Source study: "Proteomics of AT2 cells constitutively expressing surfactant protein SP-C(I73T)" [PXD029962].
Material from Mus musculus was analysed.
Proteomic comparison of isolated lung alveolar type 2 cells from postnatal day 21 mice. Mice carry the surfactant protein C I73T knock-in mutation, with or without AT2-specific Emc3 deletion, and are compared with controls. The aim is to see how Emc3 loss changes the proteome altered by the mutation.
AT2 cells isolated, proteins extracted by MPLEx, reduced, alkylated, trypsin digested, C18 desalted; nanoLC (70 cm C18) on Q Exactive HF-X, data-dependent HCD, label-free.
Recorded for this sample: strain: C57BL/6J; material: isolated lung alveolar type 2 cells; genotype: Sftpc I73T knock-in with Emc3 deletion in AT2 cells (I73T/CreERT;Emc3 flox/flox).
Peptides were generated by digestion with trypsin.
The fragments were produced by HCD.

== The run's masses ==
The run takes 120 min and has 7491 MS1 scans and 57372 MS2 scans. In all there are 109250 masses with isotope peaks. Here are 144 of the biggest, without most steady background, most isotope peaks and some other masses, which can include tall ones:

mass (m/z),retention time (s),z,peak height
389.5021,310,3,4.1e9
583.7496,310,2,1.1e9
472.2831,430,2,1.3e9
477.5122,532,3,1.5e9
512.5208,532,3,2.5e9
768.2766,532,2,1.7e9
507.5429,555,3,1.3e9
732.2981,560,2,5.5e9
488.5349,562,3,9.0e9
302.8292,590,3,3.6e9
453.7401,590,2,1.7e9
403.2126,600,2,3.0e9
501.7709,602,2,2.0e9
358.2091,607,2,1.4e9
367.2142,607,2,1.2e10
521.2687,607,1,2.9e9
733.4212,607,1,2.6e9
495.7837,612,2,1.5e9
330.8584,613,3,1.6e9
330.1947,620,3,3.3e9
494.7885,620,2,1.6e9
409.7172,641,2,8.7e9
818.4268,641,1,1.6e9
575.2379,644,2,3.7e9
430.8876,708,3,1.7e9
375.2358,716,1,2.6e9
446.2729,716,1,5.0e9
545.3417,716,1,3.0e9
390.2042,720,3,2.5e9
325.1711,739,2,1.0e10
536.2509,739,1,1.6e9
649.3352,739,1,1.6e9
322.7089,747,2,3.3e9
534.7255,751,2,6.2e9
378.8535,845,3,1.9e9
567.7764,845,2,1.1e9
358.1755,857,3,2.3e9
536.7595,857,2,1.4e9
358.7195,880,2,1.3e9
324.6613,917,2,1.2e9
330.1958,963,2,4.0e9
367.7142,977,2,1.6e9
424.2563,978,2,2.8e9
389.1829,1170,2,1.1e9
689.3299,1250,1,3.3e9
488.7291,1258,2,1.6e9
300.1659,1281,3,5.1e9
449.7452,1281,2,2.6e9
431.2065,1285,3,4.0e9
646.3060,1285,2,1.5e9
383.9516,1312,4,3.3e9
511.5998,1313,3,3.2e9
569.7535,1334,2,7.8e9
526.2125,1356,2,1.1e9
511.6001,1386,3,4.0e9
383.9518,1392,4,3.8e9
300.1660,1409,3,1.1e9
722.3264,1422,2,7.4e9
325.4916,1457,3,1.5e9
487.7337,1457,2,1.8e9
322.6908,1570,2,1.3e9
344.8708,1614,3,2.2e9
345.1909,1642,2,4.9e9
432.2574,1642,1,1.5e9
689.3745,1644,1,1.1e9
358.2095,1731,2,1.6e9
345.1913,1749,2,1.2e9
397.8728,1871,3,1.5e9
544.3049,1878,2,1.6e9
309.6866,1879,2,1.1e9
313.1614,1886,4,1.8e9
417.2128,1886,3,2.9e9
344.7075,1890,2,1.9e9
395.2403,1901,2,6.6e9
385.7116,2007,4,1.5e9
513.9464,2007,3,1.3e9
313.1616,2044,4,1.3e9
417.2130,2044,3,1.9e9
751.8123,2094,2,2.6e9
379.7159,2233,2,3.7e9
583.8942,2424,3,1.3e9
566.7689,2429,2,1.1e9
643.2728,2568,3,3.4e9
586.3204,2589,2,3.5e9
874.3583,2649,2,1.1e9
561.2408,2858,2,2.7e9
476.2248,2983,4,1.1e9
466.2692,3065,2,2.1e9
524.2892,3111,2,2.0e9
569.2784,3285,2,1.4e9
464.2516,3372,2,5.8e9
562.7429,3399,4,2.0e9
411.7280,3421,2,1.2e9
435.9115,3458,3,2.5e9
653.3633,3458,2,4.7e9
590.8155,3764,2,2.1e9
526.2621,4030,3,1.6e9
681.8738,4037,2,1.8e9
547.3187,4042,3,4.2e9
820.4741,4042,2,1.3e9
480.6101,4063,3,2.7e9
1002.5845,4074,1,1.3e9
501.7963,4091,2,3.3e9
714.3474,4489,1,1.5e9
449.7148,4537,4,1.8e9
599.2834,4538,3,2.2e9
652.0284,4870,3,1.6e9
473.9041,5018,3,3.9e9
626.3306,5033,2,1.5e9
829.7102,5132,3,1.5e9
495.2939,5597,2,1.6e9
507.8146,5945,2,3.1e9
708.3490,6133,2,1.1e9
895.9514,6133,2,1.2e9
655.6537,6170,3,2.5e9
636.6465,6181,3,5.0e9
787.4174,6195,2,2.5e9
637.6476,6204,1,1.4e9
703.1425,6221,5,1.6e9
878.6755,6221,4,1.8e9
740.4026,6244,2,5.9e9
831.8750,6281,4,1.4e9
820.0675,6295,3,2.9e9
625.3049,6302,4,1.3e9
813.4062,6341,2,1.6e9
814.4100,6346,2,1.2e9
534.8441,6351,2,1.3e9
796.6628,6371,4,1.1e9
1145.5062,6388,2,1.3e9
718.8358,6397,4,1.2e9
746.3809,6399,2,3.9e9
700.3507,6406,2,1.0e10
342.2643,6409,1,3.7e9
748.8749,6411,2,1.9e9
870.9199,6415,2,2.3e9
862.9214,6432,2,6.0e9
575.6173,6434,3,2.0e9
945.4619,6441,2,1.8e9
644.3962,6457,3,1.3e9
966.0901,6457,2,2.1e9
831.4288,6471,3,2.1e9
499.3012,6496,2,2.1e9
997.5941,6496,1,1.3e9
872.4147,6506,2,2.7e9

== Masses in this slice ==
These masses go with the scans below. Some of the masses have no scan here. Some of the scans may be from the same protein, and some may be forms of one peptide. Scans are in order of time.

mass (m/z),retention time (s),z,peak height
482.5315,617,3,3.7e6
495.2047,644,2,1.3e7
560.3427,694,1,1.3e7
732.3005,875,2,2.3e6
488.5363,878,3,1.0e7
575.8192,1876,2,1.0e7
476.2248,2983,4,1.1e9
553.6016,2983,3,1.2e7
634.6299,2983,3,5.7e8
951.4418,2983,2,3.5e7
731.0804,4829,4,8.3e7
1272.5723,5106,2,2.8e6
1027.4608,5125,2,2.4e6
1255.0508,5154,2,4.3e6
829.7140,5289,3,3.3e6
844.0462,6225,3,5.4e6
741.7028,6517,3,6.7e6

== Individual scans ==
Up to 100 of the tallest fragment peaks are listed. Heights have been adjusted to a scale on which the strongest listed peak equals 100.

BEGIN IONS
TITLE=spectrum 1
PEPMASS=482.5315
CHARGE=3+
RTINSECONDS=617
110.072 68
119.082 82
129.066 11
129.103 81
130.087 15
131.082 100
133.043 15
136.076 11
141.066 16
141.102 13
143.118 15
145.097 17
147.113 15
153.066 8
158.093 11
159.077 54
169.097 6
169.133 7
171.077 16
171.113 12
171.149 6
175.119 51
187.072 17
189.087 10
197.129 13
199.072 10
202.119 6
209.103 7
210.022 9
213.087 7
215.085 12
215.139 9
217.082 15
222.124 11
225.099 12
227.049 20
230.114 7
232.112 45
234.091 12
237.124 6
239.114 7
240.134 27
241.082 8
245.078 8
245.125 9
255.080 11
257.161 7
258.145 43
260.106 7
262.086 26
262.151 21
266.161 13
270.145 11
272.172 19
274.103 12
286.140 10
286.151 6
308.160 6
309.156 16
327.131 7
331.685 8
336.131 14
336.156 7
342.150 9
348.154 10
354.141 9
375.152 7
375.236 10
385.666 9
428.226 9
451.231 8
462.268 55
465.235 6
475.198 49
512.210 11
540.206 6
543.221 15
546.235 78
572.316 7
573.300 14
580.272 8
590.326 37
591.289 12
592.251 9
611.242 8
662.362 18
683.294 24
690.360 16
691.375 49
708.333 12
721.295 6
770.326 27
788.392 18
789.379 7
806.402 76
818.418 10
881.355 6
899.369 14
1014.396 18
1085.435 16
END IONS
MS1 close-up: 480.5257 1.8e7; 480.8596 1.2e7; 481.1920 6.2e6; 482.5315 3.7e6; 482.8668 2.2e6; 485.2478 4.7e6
What it could be:
1. TC(cam)VADESHAGC(cam)E(-h2o)K (0.90)
From: Albumin (ALB, P02769, Bos taurus), a common contaminant
Assignments:
  147.113 y1
  258.145 y2
  475.198 y4
  546.235 y5
  683.294 y6
  342.150 y6++
  770.326 y7
  385.666 y7++
  899.369 y8
  1014.396 y9
  1085.435 y10
  543.221 y10++
  262.086 b2
  129.103 y1-H2O
  130.087 y1-NH3
  240.134 y2-H2O
  881.355 y8-H2O
  234.091 a2
  286.140 int. VAD
  336.131 int. ESH-H2O
  354.141 int. ESH
  110.072 Imm-H
  133.043 Imm-C(cam)

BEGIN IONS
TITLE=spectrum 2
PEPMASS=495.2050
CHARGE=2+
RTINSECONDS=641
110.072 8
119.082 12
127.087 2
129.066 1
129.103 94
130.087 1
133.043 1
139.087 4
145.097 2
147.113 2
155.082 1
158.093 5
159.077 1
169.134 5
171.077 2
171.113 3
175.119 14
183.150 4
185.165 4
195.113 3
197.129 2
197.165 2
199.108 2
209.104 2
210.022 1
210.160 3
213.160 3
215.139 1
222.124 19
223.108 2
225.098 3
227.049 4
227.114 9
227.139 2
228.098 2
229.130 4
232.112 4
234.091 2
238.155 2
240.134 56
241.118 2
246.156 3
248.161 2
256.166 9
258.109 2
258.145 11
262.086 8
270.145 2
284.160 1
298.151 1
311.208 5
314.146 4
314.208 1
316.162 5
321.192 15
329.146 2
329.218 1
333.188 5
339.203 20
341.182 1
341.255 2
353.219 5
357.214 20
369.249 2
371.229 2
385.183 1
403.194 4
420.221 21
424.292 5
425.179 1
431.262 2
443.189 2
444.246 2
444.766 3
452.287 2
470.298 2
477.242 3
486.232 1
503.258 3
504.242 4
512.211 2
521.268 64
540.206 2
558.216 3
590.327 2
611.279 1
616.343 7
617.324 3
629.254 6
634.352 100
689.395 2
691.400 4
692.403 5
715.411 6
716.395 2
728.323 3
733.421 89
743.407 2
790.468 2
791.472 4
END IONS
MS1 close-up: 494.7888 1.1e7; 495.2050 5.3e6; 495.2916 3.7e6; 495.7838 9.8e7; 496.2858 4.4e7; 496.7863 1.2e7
Compared with scan 1, the neutral mass is about 456.18 Da lighter. Recurring here: that scan's b2. Shifted by that mass: scan 1's y6 to 227.114 (y2 here), y7 to 314.146 (y3 here), y8 to 443.189 (y4 here), y9 to 558.216 (y5 here), y10 to 629.254 (y6 here).
What it could be:
1. TC(cam)VADESHA (0.90)
From: Albumin (ALB, P02769, Bos taurus), a common contaminant
Assignments:
  227.114 y2
  314.146 y3
  443.189 y4
  558.216 y5
  629.254 y6
  728.323 y7
  262.086 b2
  209.104 y2-H2O
  425.179 y4-H2O
  540.206 y5-H2O
  234.091 a2
  110.072 Imm-H
  133.043 Imm-C(cam)

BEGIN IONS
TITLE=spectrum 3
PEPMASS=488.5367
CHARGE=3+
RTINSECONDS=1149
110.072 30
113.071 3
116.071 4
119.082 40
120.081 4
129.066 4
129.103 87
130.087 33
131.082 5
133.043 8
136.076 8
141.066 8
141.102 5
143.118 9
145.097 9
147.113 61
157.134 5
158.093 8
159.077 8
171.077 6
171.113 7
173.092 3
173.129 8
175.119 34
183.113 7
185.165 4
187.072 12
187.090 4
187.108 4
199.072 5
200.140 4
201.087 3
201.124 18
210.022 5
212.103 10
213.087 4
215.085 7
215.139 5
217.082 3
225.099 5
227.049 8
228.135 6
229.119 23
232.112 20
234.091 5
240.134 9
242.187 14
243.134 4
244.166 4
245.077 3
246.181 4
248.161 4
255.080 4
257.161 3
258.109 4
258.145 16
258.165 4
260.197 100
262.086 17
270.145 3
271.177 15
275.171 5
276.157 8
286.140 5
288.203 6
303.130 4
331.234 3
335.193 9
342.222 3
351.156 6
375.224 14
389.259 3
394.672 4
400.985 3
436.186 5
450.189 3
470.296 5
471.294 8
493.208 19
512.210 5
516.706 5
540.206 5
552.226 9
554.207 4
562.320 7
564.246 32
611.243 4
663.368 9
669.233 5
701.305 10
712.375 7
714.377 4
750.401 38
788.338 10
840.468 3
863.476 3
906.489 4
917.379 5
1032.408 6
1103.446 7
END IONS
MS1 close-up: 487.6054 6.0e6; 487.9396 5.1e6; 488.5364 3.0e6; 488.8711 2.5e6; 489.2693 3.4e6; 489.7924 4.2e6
Against scan 1, this peptide measures about 18.02 Da heavier. Recurring here: that scan's b2 and y1. Moved by the same mass, divided by the ion's charge: scan 1's y2 to 276.157, y4 to 493.208, y5 to 564.246, y6 to 701.305, y6++ to 351.156.
What it could be:
1. TC(cam)VADESHAGC(cam)EK (0.99)
From: Albumin (ALB, P02769, Bos taurus), a common contaminant
Assignments:
  147.113 y1
  276.157 y2
  436.186 y3
  493.208 y4
  564.246 y5
  701.305 y6
  351.156 y6++
  788.338 y7
  394.672 y7++
  917.379 y8
  1032.408 y9
  516.706 y9++
  1103.446 y10
  552.226 y10++
  262.086 b2
  129.103 y1-H2O
  130.087 y1-NH3
  258.145 y2-H2O
  450.189 y8-H2O++
  234.091 a2
  286.140 int. VAD
  110.072 Imm-H
  133.043 Imm-C(cam)
Another precursor seems to contribute: AGVSTNISTK, 2+, precursor 489.27. Ions: b2 129.066, b3 228.135, y2 248.161, y3 335.193, y5 562.320, y6 663.368, y7 750.401, y9 906.489

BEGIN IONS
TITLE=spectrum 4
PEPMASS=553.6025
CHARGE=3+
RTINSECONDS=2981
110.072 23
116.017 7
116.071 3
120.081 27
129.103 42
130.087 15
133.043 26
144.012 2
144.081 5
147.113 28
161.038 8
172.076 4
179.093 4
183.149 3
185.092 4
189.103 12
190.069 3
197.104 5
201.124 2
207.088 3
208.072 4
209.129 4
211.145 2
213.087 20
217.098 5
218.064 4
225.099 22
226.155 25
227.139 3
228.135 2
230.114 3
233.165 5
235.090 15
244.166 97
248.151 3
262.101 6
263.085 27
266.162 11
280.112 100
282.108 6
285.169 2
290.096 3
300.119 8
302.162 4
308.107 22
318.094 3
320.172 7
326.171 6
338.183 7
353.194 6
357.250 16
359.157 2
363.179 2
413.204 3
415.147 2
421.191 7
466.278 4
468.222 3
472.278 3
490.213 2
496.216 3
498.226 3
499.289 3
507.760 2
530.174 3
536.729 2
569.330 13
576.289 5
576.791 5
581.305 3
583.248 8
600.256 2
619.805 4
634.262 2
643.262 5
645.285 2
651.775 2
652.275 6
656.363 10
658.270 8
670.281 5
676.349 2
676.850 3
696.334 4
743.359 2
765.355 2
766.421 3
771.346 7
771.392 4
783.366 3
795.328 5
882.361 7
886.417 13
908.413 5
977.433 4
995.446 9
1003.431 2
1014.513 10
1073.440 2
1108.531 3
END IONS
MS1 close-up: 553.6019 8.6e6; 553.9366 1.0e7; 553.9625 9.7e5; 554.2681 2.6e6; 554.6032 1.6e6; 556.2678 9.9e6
What it could be:
1. C(cam)FLSHKDDSPDLPK (0.99)
From: Albumin (ALB, P02769, Bos taurus), a common contaminant
Assignments:
  147.113 y1
  244.166 y2
  357.250 y3
  472.278 y4
  569.330 y5
  285.169 y5++
  656.363 y6
  771.392 y7
  886.417 y8
  1014.513 y9
  507.760 y9++
  576.289 y10++
  619.805 y11++
  676.349 y12++
  308.107 b2
  421.191 b3
  645.285 b5
  1003.431 b8
  651.775 b11++
  129.103 y1-H2O
  130.087 y1-NH3
  226.155 y2-H2O
  227.139 y2-NH3
  320.172 y6-NH3++
  290.096 b2-H2O
  490.213 b4-H2O
  1073.440 b9-NH3
  536.729 b9-H2O++
  643.262 b11-NH3++
  133.043 a1
  280.112 a2
  183.149 int. LP-CO
  185.092 int. SP
  197.104 int. SH-CO
  201.124 int. LS
  207.088 int. SH-H2O
  211.145 int. LP
  213.087 int. PD
  225.099 int. SH
  266.162 int. HK
  282.108 int. DSP-H2O
  300.119 int. DSP
  318.094 int. DDS
  326.171 int. PDL
  338.183 int. LSH
  353.194 int. SHK
  359.157 int. KDD
  413.204 int. SPDL
  415.147 int. DDSP
  466.278 int. LSHK
  468.222 int. SHKD
  496.216 int. HKDD
  110.072 Imm-H
  120.081 Imm-F
  576.791 y10++ 13C
  676.850 y12++ 13C

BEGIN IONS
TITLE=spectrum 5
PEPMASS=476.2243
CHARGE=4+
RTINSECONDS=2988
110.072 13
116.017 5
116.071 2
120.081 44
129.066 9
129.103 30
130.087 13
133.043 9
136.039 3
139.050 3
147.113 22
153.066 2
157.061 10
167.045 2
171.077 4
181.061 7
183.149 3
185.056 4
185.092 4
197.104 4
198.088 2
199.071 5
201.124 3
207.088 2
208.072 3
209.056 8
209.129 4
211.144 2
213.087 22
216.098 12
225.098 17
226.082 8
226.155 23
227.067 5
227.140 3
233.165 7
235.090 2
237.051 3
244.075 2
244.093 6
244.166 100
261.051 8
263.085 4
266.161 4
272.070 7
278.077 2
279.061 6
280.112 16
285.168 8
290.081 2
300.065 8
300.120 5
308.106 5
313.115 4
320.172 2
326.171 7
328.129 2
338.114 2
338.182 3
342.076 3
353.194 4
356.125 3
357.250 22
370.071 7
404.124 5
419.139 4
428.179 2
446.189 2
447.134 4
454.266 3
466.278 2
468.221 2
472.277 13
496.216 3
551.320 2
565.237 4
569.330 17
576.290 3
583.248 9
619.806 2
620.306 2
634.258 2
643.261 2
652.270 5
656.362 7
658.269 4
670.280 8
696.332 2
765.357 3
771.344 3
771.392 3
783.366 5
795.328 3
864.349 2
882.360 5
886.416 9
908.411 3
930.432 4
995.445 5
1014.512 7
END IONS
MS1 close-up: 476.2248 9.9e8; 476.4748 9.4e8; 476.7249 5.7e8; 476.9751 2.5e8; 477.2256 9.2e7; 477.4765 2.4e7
Against scan 4, this peptide measures about 243.08 Da heavier. The two peak together, so the shorter may have broken off the longer in the ion source. Shared peaks include that scan's y5, y5++, y6, y7, y8, y9, y10++ and y11++.
What it could be:
1. NEC(cam)FLSHKDDSPDLPK (0.99)
From: Albumin (ALB, P02769, Bos taurus), a common contaminant
Assignments:
  147.113 y1
  244.166 y2
  357.250 y3
  472.277 y4
  569.330 y5
  285.168 y5++
  656.362 y6
  771.392 y7
  886.416 y8
  1014.512 y9
  576.290 y10++
  619.806 y11++
  244.093 b2
  404.124 b3
  129.103 y1-H2O
  130.087 y1-NH3
  226.155 y2-H2O
  227.140 y2-NH3
  454.266 y4-H2O
  551.320 y5-H2O
  320.172 y6-NH3++
  226.082 b2-H2O
  227.067 b2-NH3
  658.269 b11-H2O++
  216.098 a2
  183.149 int. LP-CO
  185.092 int. SP
  197.104 int. SH-CO
  201.124 int. LS
  207.088 int. SH-H2O
  211.144 int. LP
  213.087 int. PD
  225.098 int. SH
  266.161 int. HK
  272.070 int. EC(cam)-H2O
  280.112 int. C(cam)F-CO
  290.081 int. EC(cam)
  300.120 int. DSP
  308.106 int. C(cam)F
  326.171 int. PDL
  338.182 int. LSH
  353.194 int. SHK
  446.189 int. KDDS
  466.278 int. LSHK
  468.221 int. SHKD
  496.216 int. HKDD
  110.072 Imm-H
  120.081 Imm-F
  133.043 Imm-C(cam)
  620.306 y11++ 13C

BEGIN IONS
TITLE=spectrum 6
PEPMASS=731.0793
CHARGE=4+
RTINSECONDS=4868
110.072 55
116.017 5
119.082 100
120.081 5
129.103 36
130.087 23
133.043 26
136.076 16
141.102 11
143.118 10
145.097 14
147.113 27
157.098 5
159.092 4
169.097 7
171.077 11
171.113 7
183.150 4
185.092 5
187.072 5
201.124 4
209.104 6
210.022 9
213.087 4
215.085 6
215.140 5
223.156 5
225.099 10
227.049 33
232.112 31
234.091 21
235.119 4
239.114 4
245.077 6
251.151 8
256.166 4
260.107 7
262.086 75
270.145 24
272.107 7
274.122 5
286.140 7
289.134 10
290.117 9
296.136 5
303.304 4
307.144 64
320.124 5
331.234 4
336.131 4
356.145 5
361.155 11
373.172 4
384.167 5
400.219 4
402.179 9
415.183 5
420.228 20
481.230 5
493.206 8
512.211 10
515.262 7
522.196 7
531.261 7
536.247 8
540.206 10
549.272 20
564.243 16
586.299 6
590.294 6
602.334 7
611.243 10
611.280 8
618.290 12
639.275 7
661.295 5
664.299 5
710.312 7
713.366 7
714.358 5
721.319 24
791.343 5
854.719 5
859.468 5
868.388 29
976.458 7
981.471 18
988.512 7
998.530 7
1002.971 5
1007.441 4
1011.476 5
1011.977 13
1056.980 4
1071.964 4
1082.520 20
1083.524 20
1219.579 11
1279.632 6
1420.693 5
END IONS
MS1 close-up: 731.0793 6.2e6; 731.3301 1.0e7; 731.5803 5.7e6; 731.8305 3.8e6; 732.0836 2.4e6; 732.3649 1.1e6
What it could be:
1. TC(cam)VADESHAGC(cam)EK(cam)SLHTLFGDELC(cam)K (0.55)
2. TC(cam)VADESHAGC(cam)E(cam)KSLHTLFGDELC(cam)K (0.10)
The site of the modification is ambiguous.
From: Albumin (ALB, P02769, Bos taurus), a common contaminant, if the peptide is right
Assignments (top candidate):
  147.113 y1
  307.144 y2
  420.228 y3
  549.272 y4
  664.299 y5
  721.319 y6
  868.388 y7
  981.471 y8
  1082.520 y9
  1219.579 y10
  1011.476 y17++
  262.086 b2
  361.155 b3
  129.103 y1-H2O
  130.087 y1-NH3
  289.134 y2-H2O
  290.117 y2-NH3
  531.261 y4-H2O
  1002.971 y17-NH3++
  234.091 a2
  286.140 int. VAD
  296.136 int. SHA
  320.124 int. FGD
  415.183 int. VADE
  110.072 Imm-H
  120.081 Imm-F
  133.043 Imm-C(cam)
  1083.524 y9 13C

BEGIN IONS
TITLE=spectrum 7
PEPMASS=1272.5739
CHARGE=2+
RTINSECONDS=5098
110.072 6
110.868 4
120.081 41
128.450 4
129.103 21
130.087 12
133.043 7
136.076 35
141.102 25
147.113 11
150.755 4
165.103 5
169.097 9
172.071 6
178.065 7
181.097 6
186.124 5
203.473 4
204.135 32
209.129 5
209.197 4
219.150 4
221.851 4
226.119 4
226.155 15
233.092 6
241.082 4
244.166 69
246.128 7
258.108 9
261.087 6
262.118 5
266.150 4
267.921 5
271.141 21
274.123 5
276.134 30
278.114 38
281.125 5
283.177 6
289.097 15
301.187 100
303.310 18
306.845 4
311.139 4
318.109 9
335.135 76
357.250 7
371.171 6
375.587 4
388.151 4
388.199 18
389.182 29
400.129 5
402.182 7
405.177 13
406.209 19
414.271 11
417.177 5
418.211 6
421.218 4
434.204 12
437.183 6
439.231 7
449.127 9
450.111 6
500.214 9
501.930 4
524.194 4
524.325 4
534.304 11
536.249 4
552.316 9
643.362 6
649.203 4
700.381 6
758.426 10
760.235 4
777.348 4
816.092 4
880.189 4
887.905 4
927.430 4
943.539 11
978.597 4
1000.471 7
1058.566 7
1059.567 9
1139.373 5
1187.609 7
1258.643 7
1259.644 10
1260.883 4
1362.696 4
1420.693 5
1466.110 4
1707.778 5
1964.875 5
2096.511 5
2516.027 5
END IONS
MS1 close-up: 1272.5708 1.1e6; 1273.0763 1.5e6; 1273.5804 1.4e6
What it could be:
1. YNGVFQEC(cam)C(cam)QAEDK(cam)GAC(cam)LLPK (0.65)
From: Albumin (ALB, P02769, Bos taurus), a common contaminant, if the peptide is right
Assignments:
  147.113 y1
  244.166 y2
  357.250 y3
  758.426 y7
  943.539 y8
  1058.566 y9
  1187.609 y10
  1258.643 y11
  278.114 b2
  335.135 b3
  434.204 b4
  129.103 y1-H2O
  130.087 y1-NH3
  226.155 y2-H2O
  261.087 b2-NH3
  318.109 b3-NH3
  417.177 b4-NH3
  406.209 a4
  271.141 int. NGV
  289.097 int. GAC(cam)
  402.182 int. GAC(cam)L
  405.177 int. FQE
  418.211 int. NGVF
  449.127 int. C(cam)C(cam)Q
  450.111 int. EC(cam)C(cam)
  120.081 Imm-F
  133.043 Imm-C(cam)
  136.076 Imm-Y
  1059.567 y9 13C
  1259.644 y11 13C

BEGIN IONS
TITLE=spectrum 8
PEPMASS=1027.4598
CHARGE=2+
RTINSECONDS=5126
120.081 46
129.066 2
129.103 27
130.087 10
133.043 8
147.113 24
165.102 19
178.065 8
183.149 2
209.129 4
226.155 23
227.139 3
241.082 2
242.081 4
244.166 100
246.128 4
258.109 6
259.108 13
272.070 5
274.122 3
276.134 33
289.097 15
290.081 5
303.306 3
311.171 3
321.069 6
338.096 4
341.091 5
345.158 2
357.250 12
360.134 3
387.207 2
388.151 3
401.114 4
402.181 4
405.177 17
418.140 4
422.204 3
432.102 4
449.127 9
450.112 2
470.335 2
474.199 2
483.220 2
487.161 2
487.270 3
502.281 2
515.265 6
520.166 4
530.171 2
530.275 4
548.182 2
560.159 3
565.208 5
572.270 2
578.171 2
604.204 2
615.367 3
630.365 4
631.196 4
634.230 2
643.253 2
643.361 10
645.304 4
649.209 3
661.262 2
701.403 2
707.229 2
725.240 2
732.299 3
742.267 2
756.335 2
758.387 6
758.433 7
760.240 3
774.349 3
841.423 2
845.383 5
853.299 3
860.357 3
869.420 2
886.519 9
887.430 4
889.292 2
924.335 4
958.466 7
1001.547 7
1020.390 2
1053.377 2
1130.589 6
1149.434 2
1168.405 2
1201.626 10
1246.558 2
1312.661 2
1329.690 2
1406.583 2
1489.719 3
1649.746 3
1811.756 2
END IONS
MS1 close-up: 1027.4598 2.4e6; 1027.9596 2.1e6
What it could be:
1. FQEC(cam)C(cam)QAEDKGAC(cam)LLPK (0.99)
From: Albumin (ALB, P02769, Bos taurus), a common contaminant
Assignments:
  147.113 y1
  244.166 y2
  357.250 y3
  470.335 y4
  630.365 y5
  701.403 y6
  886.519 y8
  1001.547 y9
  1130.589 y10
  1201.626 y11
  1329.690 y12
  1489.719 y13
  1649.746 y14
  276.134 b2
  405.177 b3
  565.208 b4
  725.240 b5
  853.299 b6
  924.335 b7
  1053.377 b8
  1168.405 b9
  129.103 y1-H2O
  130.087 y1-NH3
  226.155 y2-H2O
  227.139 y2-NH3
  1312.661 y12-NH3
  259.108 b2-NH3
  388.151 b3-NH3
  548.182 b4-NH3
  707.229 b5-H2O
  129.066 int. GA
  246.128 int. C(cam)L-CO
  258.109 int. QE
  272.070 int. EC(cam)-H2O
  274.122 int. C(cam)L
  289.097 int. C(cam)Q
  290.081 int. EC(cam)
  321.069 int. C(cam)C(cam)
  345.158 int. AC(cam)L
  360.134 int. C(cam)QA
  387.207 int. C(cam)LL
  402.181 int. GAC(cam)L
  418.140 int. QEC(cam)
  432.102 int. EC(cam)C(cam)-H2O
  449.127 int. C(cam)C(cam)Q
  450.112 int. EC(cam)C(cam)
  520.166 int. C(cam)C(cam)QA
  578.171 int. QEC(cam)C(cam)
  120.081 Imm-F
  133.043 Imm-C(cam)

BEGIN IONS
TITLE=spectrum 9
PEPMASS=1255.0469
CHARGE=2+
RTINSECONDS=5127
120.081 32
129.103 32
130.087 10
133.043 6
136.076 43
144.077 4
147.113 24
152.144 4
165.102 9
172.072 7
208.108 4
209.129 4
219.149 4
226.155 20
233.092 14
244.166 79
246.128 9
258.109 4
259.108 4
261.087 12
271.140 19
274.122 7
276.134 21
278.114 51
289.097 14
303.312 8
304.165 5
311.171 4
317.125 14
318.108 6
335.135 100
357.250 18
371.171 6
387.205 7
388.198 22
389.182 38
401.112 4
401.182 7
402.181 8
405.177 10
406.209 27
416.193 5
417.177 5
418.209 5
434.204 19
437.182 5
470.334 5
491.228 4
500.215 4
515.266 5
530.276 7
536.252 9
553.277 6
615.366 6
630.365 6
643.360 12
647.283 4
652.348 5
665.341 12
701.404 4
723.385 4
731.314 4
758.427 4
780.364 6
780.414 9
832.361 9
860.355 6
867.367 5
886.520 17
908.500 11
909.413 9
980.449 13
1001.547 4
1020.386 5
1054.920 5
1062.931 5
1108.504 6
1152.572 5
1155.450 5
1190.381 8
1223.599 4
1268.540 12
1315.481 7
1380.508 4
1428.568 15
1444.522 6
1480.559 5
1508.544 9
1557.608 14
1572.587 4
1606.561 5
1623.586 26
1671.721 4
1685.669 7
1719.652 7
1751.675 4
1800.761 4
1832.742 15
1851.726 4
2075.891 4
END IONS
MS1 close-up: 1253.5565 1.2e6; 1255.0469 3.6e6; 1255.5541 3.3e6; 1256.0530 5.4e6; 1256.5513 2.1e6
Against scan 8, this peptide measures about 455.17 Da heavier. The peaks in common include that scan's y1, y2, y3, y4, y5, y6, y8 and y9. Moved by the same mass: scan 8's b3 to 860.355 (b7 here), b4 to 1020.386 (b8 here), b8 to 1508.544 (b12 here), b9 to 1623.586 (b13 here).
What it could be:
1. YNGVFQEC(cam)C(cam)QAEDKGAC(cam)LLPK with a sodium ion in place of a proton (+21.982 Da) (unlocalised) (0.90)
From: Albumin (ALB, P02769, Bos taurus), a common contaminant
Assignments:
  147.113 y1
  244.166 y2
  357.250 y3
  470.334 y4
  630.365 y5
  701.404 y6
  758.427 y7
  886.520 y8
  1001.547 y9
  665.341 y12++
  1800.761 y15
  2075.891 y17
  278.114 b2
  335.135 b3
  434.204 b4
  860.355 b7
  1020.386 b8
  1508.544 b12
  1623.586 b13
  1751.675 b14
  129.103 y1-H2O
  130.087 y1-NH3
  226.155 y2-H2O
  261.087 b2-NH3
  317.125 b3-H2O
  318.108 b3-NH3
  416.193 b4-H2O
  417.177 b4-NH3
  1606.561 b13-NH3
  406.209 a4
  832.361 a7
  1480.559 a12
  144.077 int. NG-CO
  172.072 int. NG
  246.128 int. C(cam)L-CO
  271.140 int. NGV
  274.122 int. C(cam)L
  276.134 int. FQ
  289.097 int. C(cam)Q
  304.165 int. GVF
  387.205 int. C(cam)LL
  402.181 int. GAC(cam)L
  418.209 int. NGVF
  120.081 Imm-F
  133.043 Imm-C(cam)
  136.076 Imm-Y

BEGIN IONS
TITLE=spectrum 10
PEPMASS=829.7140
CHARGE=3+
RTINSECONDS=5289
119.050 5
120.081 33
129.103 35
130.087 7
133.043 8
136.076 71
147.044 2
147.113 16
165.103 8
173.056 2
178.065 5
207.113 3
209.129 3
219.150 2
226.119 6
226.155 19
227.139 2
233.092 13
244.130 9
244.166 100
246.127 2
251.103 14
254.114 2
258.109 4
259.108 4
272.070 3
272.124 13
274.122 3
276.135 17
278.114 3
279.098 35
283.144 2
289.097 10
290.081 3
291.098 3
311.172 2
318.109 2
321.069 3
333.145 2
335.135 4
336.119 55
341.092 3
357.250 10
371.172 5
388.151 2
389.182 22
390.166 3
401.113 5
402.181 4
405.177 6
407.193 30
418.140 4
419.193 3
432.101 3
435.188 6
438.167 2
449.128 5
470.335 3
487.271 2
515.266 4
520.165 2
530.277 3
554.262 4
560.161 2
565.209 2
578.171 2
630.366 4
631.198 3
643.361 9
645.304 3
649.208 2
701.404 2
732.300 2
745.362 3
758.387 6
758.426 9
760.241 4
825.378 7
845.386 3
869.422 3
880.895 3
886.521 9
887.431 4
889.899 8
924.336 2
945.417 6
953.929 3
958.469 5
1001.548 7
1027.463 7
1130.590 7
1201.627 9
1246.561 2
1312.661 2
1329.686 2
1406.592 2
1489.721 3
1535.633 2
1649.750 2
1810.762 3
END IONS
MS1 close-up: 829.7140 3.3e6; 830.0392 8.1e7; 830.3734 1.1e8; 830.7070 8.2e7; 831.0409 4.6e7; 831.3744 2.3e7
Compared with scan 9, the neutral mass is about 21.96 Da lighter. Shared peaks include scan 9's y2, y3, y4, y5, y6, y7, y8 and y9.
What it could be:
1. YNGVFQEC(cam)C(cam)QAEDKGAC(cam)LLPK (0.99)
From: Albumin (ALB, P02769, Bos taurus), a common contaminant
Assignments:
  147.113 y1
  244.166 y2
  357.250 y3
  470.335 y4
  630.366 y5
  701.404 y6
  758.426 y7
  886.521 y8
  1001.548 y9
  1130.590 y10
  1201.627 y11
  1329.686 y12
  1489.721 y13
  745.362 y13++
  1649.750 y14
  825.378 y14++
  889.899 y15++
  953.929 y16++
  1027.463 y17++
  278.114 b2
  335.135 b3
  129.103 y1-H2O
  130.087 y1-NH3
  226.155 y2-H2O
  227.139 y2-NH3
  1312.661 y12-NH3
  880.895 y15-H2O++
  945.417 y16-NH3++
  318.109 b3-NH3
  244.130 int. DK
  246.127 int. C(cam)L-CO
  258.109 int. QE
  272.070 int. EC(cam)-H2O
  274.122 int. C(cam)L
  276.135 int. FQ
  289.097 int. C(cam)Q
  290.081 int. EC(cam)
  321.069 int. C(cam)C(cam)
  402.181 int. GAC(cam)L
  405.177 int. FQE
  418.140 int. QEC(cam)
  449.128 int. C(cam)C(cam)Q
  520.165 int. C(cam)C(cam)QA
  565.209 int. FQEC(cam)
  578.171 int. QEC(cam)C(cam)
  120.081 Imm-F
  133.043 Imm-C(cam)
  136.076 Imm-Y

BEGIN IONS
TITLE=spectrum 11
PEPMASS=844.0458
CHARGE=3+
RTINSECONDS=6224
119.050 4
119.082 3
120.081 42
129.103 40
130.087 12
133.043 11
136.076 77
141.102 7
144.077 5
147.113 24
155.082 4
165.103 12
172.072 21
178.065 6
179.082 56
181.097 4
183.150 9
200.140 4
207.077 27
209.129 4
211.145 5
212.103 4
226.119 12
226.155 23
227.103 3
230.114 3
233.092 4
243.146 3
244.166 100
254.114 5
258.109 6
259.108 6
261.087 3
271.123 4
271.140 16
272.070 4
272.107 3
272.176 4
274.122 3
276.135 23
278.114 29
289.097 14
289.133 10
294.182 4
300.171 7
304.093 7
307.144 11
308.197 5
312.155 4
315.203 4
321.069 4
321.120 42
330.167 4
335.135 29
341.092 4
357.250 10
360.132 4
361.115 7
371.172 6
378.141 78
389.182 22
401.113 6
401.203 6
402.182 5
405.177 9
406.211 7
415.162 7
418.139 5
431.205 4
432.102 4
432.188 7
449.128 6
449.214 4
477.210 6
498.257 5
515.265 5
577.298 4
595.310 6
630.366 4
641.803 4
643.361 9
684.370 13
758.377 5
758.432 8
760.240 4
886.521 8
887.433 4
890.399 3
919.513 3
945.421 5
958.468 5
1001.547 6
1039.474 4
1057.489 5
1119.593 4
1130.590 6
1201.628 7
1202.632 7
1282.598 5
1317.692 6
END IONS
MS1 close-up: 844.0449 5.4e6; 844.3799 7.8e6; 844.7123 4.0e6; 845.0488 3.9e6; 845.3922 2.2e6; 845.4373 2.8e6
Against scan 10, the neutral mass is about 43.00 Da heavier. The peaks in common include scan 10's y2, y3, y5, y7, y8, y9, y10 and y11. Moved by the same mass: scan 10's b3 to 378.141.
What it could be:
1. (carb)-YNGVFQEC(cam)C(cam)QAEDKGAC(cam)LLPK (0.85)
From: Albumin (ALB, P02769, Bos taurus), a common contaminant
Assignments:
  147.113 y1
  244.166 y2
  357.250 y3
  630.366 y5
  758.432 y7
  886.521 y8
  1001.547 y9
  1130.590 y10
  1201.628 y11
  207.077 b1
  321.120 b2
  378.141 b3
  477.210 b4
  129.103 y1-H2O
  130.087 y1-NH3
  226.155 y2-H2O
  684.370 y6-NH3
  945.421 y16-NH3++
  304.093 b2-NH3
  360.132 b3-H2O
  361.115 b3-NH3
  179.082 a1
  449.214 a4
  144.077 int. NG-CO
  172.072 int. NG
  183.150 int. LP-CO
  211.145 int. LP
  230.114 int. QE-CO
  258.109 int. QE
  271.140 int. NGV
  274.122 int. C(cam)L
  276.135 int. FQ
  289.097 int. C(cam)Q
  321.069 int. C(cam)C(cam)
  402.182 int. GAC(cam)L
  405.177 int. FQE
  418.139 int. QEC(cam)
  449.128 int. C(cam)C(cam)Q
  120.081 Imm-F
  133.043 Imm-C(cam)
  136.076 Imm-Y
  1202.632 y11 13C

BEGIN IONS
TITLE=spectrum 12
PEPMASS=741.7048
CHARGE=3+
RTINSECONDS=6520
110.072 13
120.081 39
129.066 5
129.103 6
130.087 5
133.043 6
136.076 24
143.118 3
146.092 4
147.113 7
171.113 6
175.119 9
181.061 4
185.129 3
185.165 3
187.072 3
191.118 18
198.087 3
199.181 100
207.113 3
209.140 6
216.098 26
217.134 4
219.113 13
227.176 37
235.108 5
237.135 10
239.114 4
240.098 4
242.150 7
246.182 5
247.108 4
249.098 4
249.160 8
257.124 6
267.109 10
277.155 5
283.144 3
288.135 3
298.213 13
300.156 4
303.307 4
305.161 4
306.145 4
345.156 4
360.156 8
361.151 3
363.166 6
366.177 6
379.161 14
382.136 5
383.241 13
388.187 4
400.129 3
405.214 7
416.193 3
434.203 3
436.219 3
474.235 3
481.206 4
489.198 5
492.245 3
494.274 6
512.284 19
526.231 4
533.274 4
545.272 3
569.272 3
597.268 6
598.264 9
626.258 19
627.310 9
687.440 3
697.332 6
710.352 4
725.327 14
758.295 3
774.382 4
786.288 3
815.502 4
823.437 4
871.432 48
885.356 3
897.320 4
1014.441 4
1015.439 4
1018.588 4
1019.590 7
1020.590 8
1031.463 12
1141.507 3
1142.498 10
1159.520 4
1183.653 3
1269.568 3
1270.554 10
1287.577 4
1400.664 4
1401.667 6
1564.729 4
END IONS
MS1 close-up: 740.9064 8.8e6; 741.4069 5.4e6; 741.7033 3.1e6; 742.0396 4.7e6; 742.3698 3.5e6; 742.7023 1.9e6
What it could be:
1. LIAFSQYLQQC(cam)PFDEHVK (0.99)
From: Albumin (ALB, P02769, Bos taurus), a common contaminant
Assignments:
  147.113 y1
  246.182 y2
  383.241 y3
  512.284 y4
  627.310 y5
  774.382 y6
  871.432 y7
  436.219 y7++
  1031.463 y8
  1159.520 y9
  1287.577 y10
  1400.664 y11
  227.176 b2
  298.213 b3
  823.437 b7
  129.103 y1-H2O
  130.087 y1-NH3
  494.274 y4-H2O
  1014.441 y8-NH3
  1141.507 y9-H2O
  1142.498 y9-NH3
  1269.568 y10-H2O
  1270.554 y10-NH3
  199.181 a2
  185.129 int. IA
  191.118 int. AF-CO
  198.087 int. SQ-H2O
  207.113 int. FS-CO
  209.140 int. HV-CO
  216.098 int. SQ
  219.113 int. AF
  235.108 int. FS
  237.135 int. HV
  239.114 int. EH-CO
  242.150 int. LQ
  249.098 int. EH-H2O
  249.160 int. YL-CO
  257.124 int. QQ
  267.109 int. EH
  277.155 int. YL
  288.135 int. AFS-H2O
  306.145 int. AFS
  345.156 int. FSQ-H2O
  360.156 int. PFD
  361.151 int. SQY-H2O
  363.166 int. FSQ
  366.177 int. EHV
  379.161 int. SQY
  382.136 int. DEH
  405.214 int. QYL
  434.203 int. AFSQ
  481.206 int. DEHV
  489.198 int. PFDE
  492.245 int. SQYL
  526.231 int. FSQY
  533.274 int. QYLQ
  626.258 int. PFDEH
  725.327 int. PFDEHV
  110.072 Imm-H
  120.081 Imm-F
  133.043 Imm-C(cam)
  136.076 Imm-Y
  1015.439 y8-NH3 13C
  1401.667 y11 13C

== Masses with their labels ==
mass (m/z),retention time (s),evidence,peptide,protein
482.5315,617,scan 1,TC(cam)VADESHAGC(cam)E(-h2o)K,"ALB of Bos taurus, a contaminant"
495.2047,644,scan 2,TC(cam)VADESHA,"ALB of Bos taurus, a contaminant"
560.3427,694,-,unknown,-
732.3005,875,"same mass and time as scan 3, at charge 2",TC(cam)VADESHAGC(cam)EK,"ALB of Bos taurus, a contaminant"
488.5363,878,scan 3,TC(cam)VADESHAGC(cam)EK,"ALB of Bos taurus, a contaminant"
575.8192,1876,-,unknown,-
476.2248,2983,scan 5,NEC(cam)FLSHKDDSPDLPK,"ALB of Bos taurus, a contaminant"
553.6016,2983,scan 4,C(cam)FLSHKDDSPDLPK,"ALB of Bos taurus, a contaminant"
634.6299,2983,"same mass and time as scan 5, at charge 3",NEC(cam)FLSHKDDSPDLPK,"ALB of Bos taurus, a contaminant"
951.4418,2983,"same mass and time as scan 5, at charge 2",NEC(cam)FLSHKDDSPDLPK,"ALB of Bos taurus, a contaminant"
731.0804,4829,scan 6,TC(cam)VADESHAGC(cam)EK(cam)SLHTLFGDELC(cam)K (uncertain),"ALB of Bos taurus, a contaminant, if the peptide is right"
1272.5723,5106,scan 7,YNGVFQEC(cam)C(cam)QAEDK(cam)GAC(cam)LLPK (uncertain),"ALB of Bos taurus, a contaminant, if the peptide is right"
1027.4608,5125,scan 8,FQEC(cam)C(cam)QAEDKGAC(cam)LLPK,"ALB of Bos taurus, a contaminant"
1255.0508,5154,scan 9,"YNGVFQEC(cam)C(cam)QAEDKGAC(cam)LLPK and a sodium ion in place of a proton (+21.982 Da), position not fixed by the fragments","ALB of Bos taurus, a contaminant"
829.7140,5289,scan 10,YNGVFQEC(cam)C(cam)QAEDKGAC(cam)LLPK,"ALB of Bos taurus, a contaminant"
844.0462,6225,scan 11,(carb)-YNGVFQEC(cam)C(cam)QAEDKGAC(cam)LLPK,"ALB of Bos taurus, a contaminant"
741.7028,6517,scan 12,LIAFSQYLQQC(cam)PFDEHVK,"ALB of Bos taurus, a contaminant"

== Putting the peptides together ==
- Scans 1, 2, 3, 4, 5, 8, 9, 10, 11 and 12: 7 peptides of Albumin (ALB, P02769, Bos taurus), a common contaminant. These scans cover residues 48-65, 76-88, 123-138 and 184-204 of its 607 residues. Scans 6 and 7 may belong here too.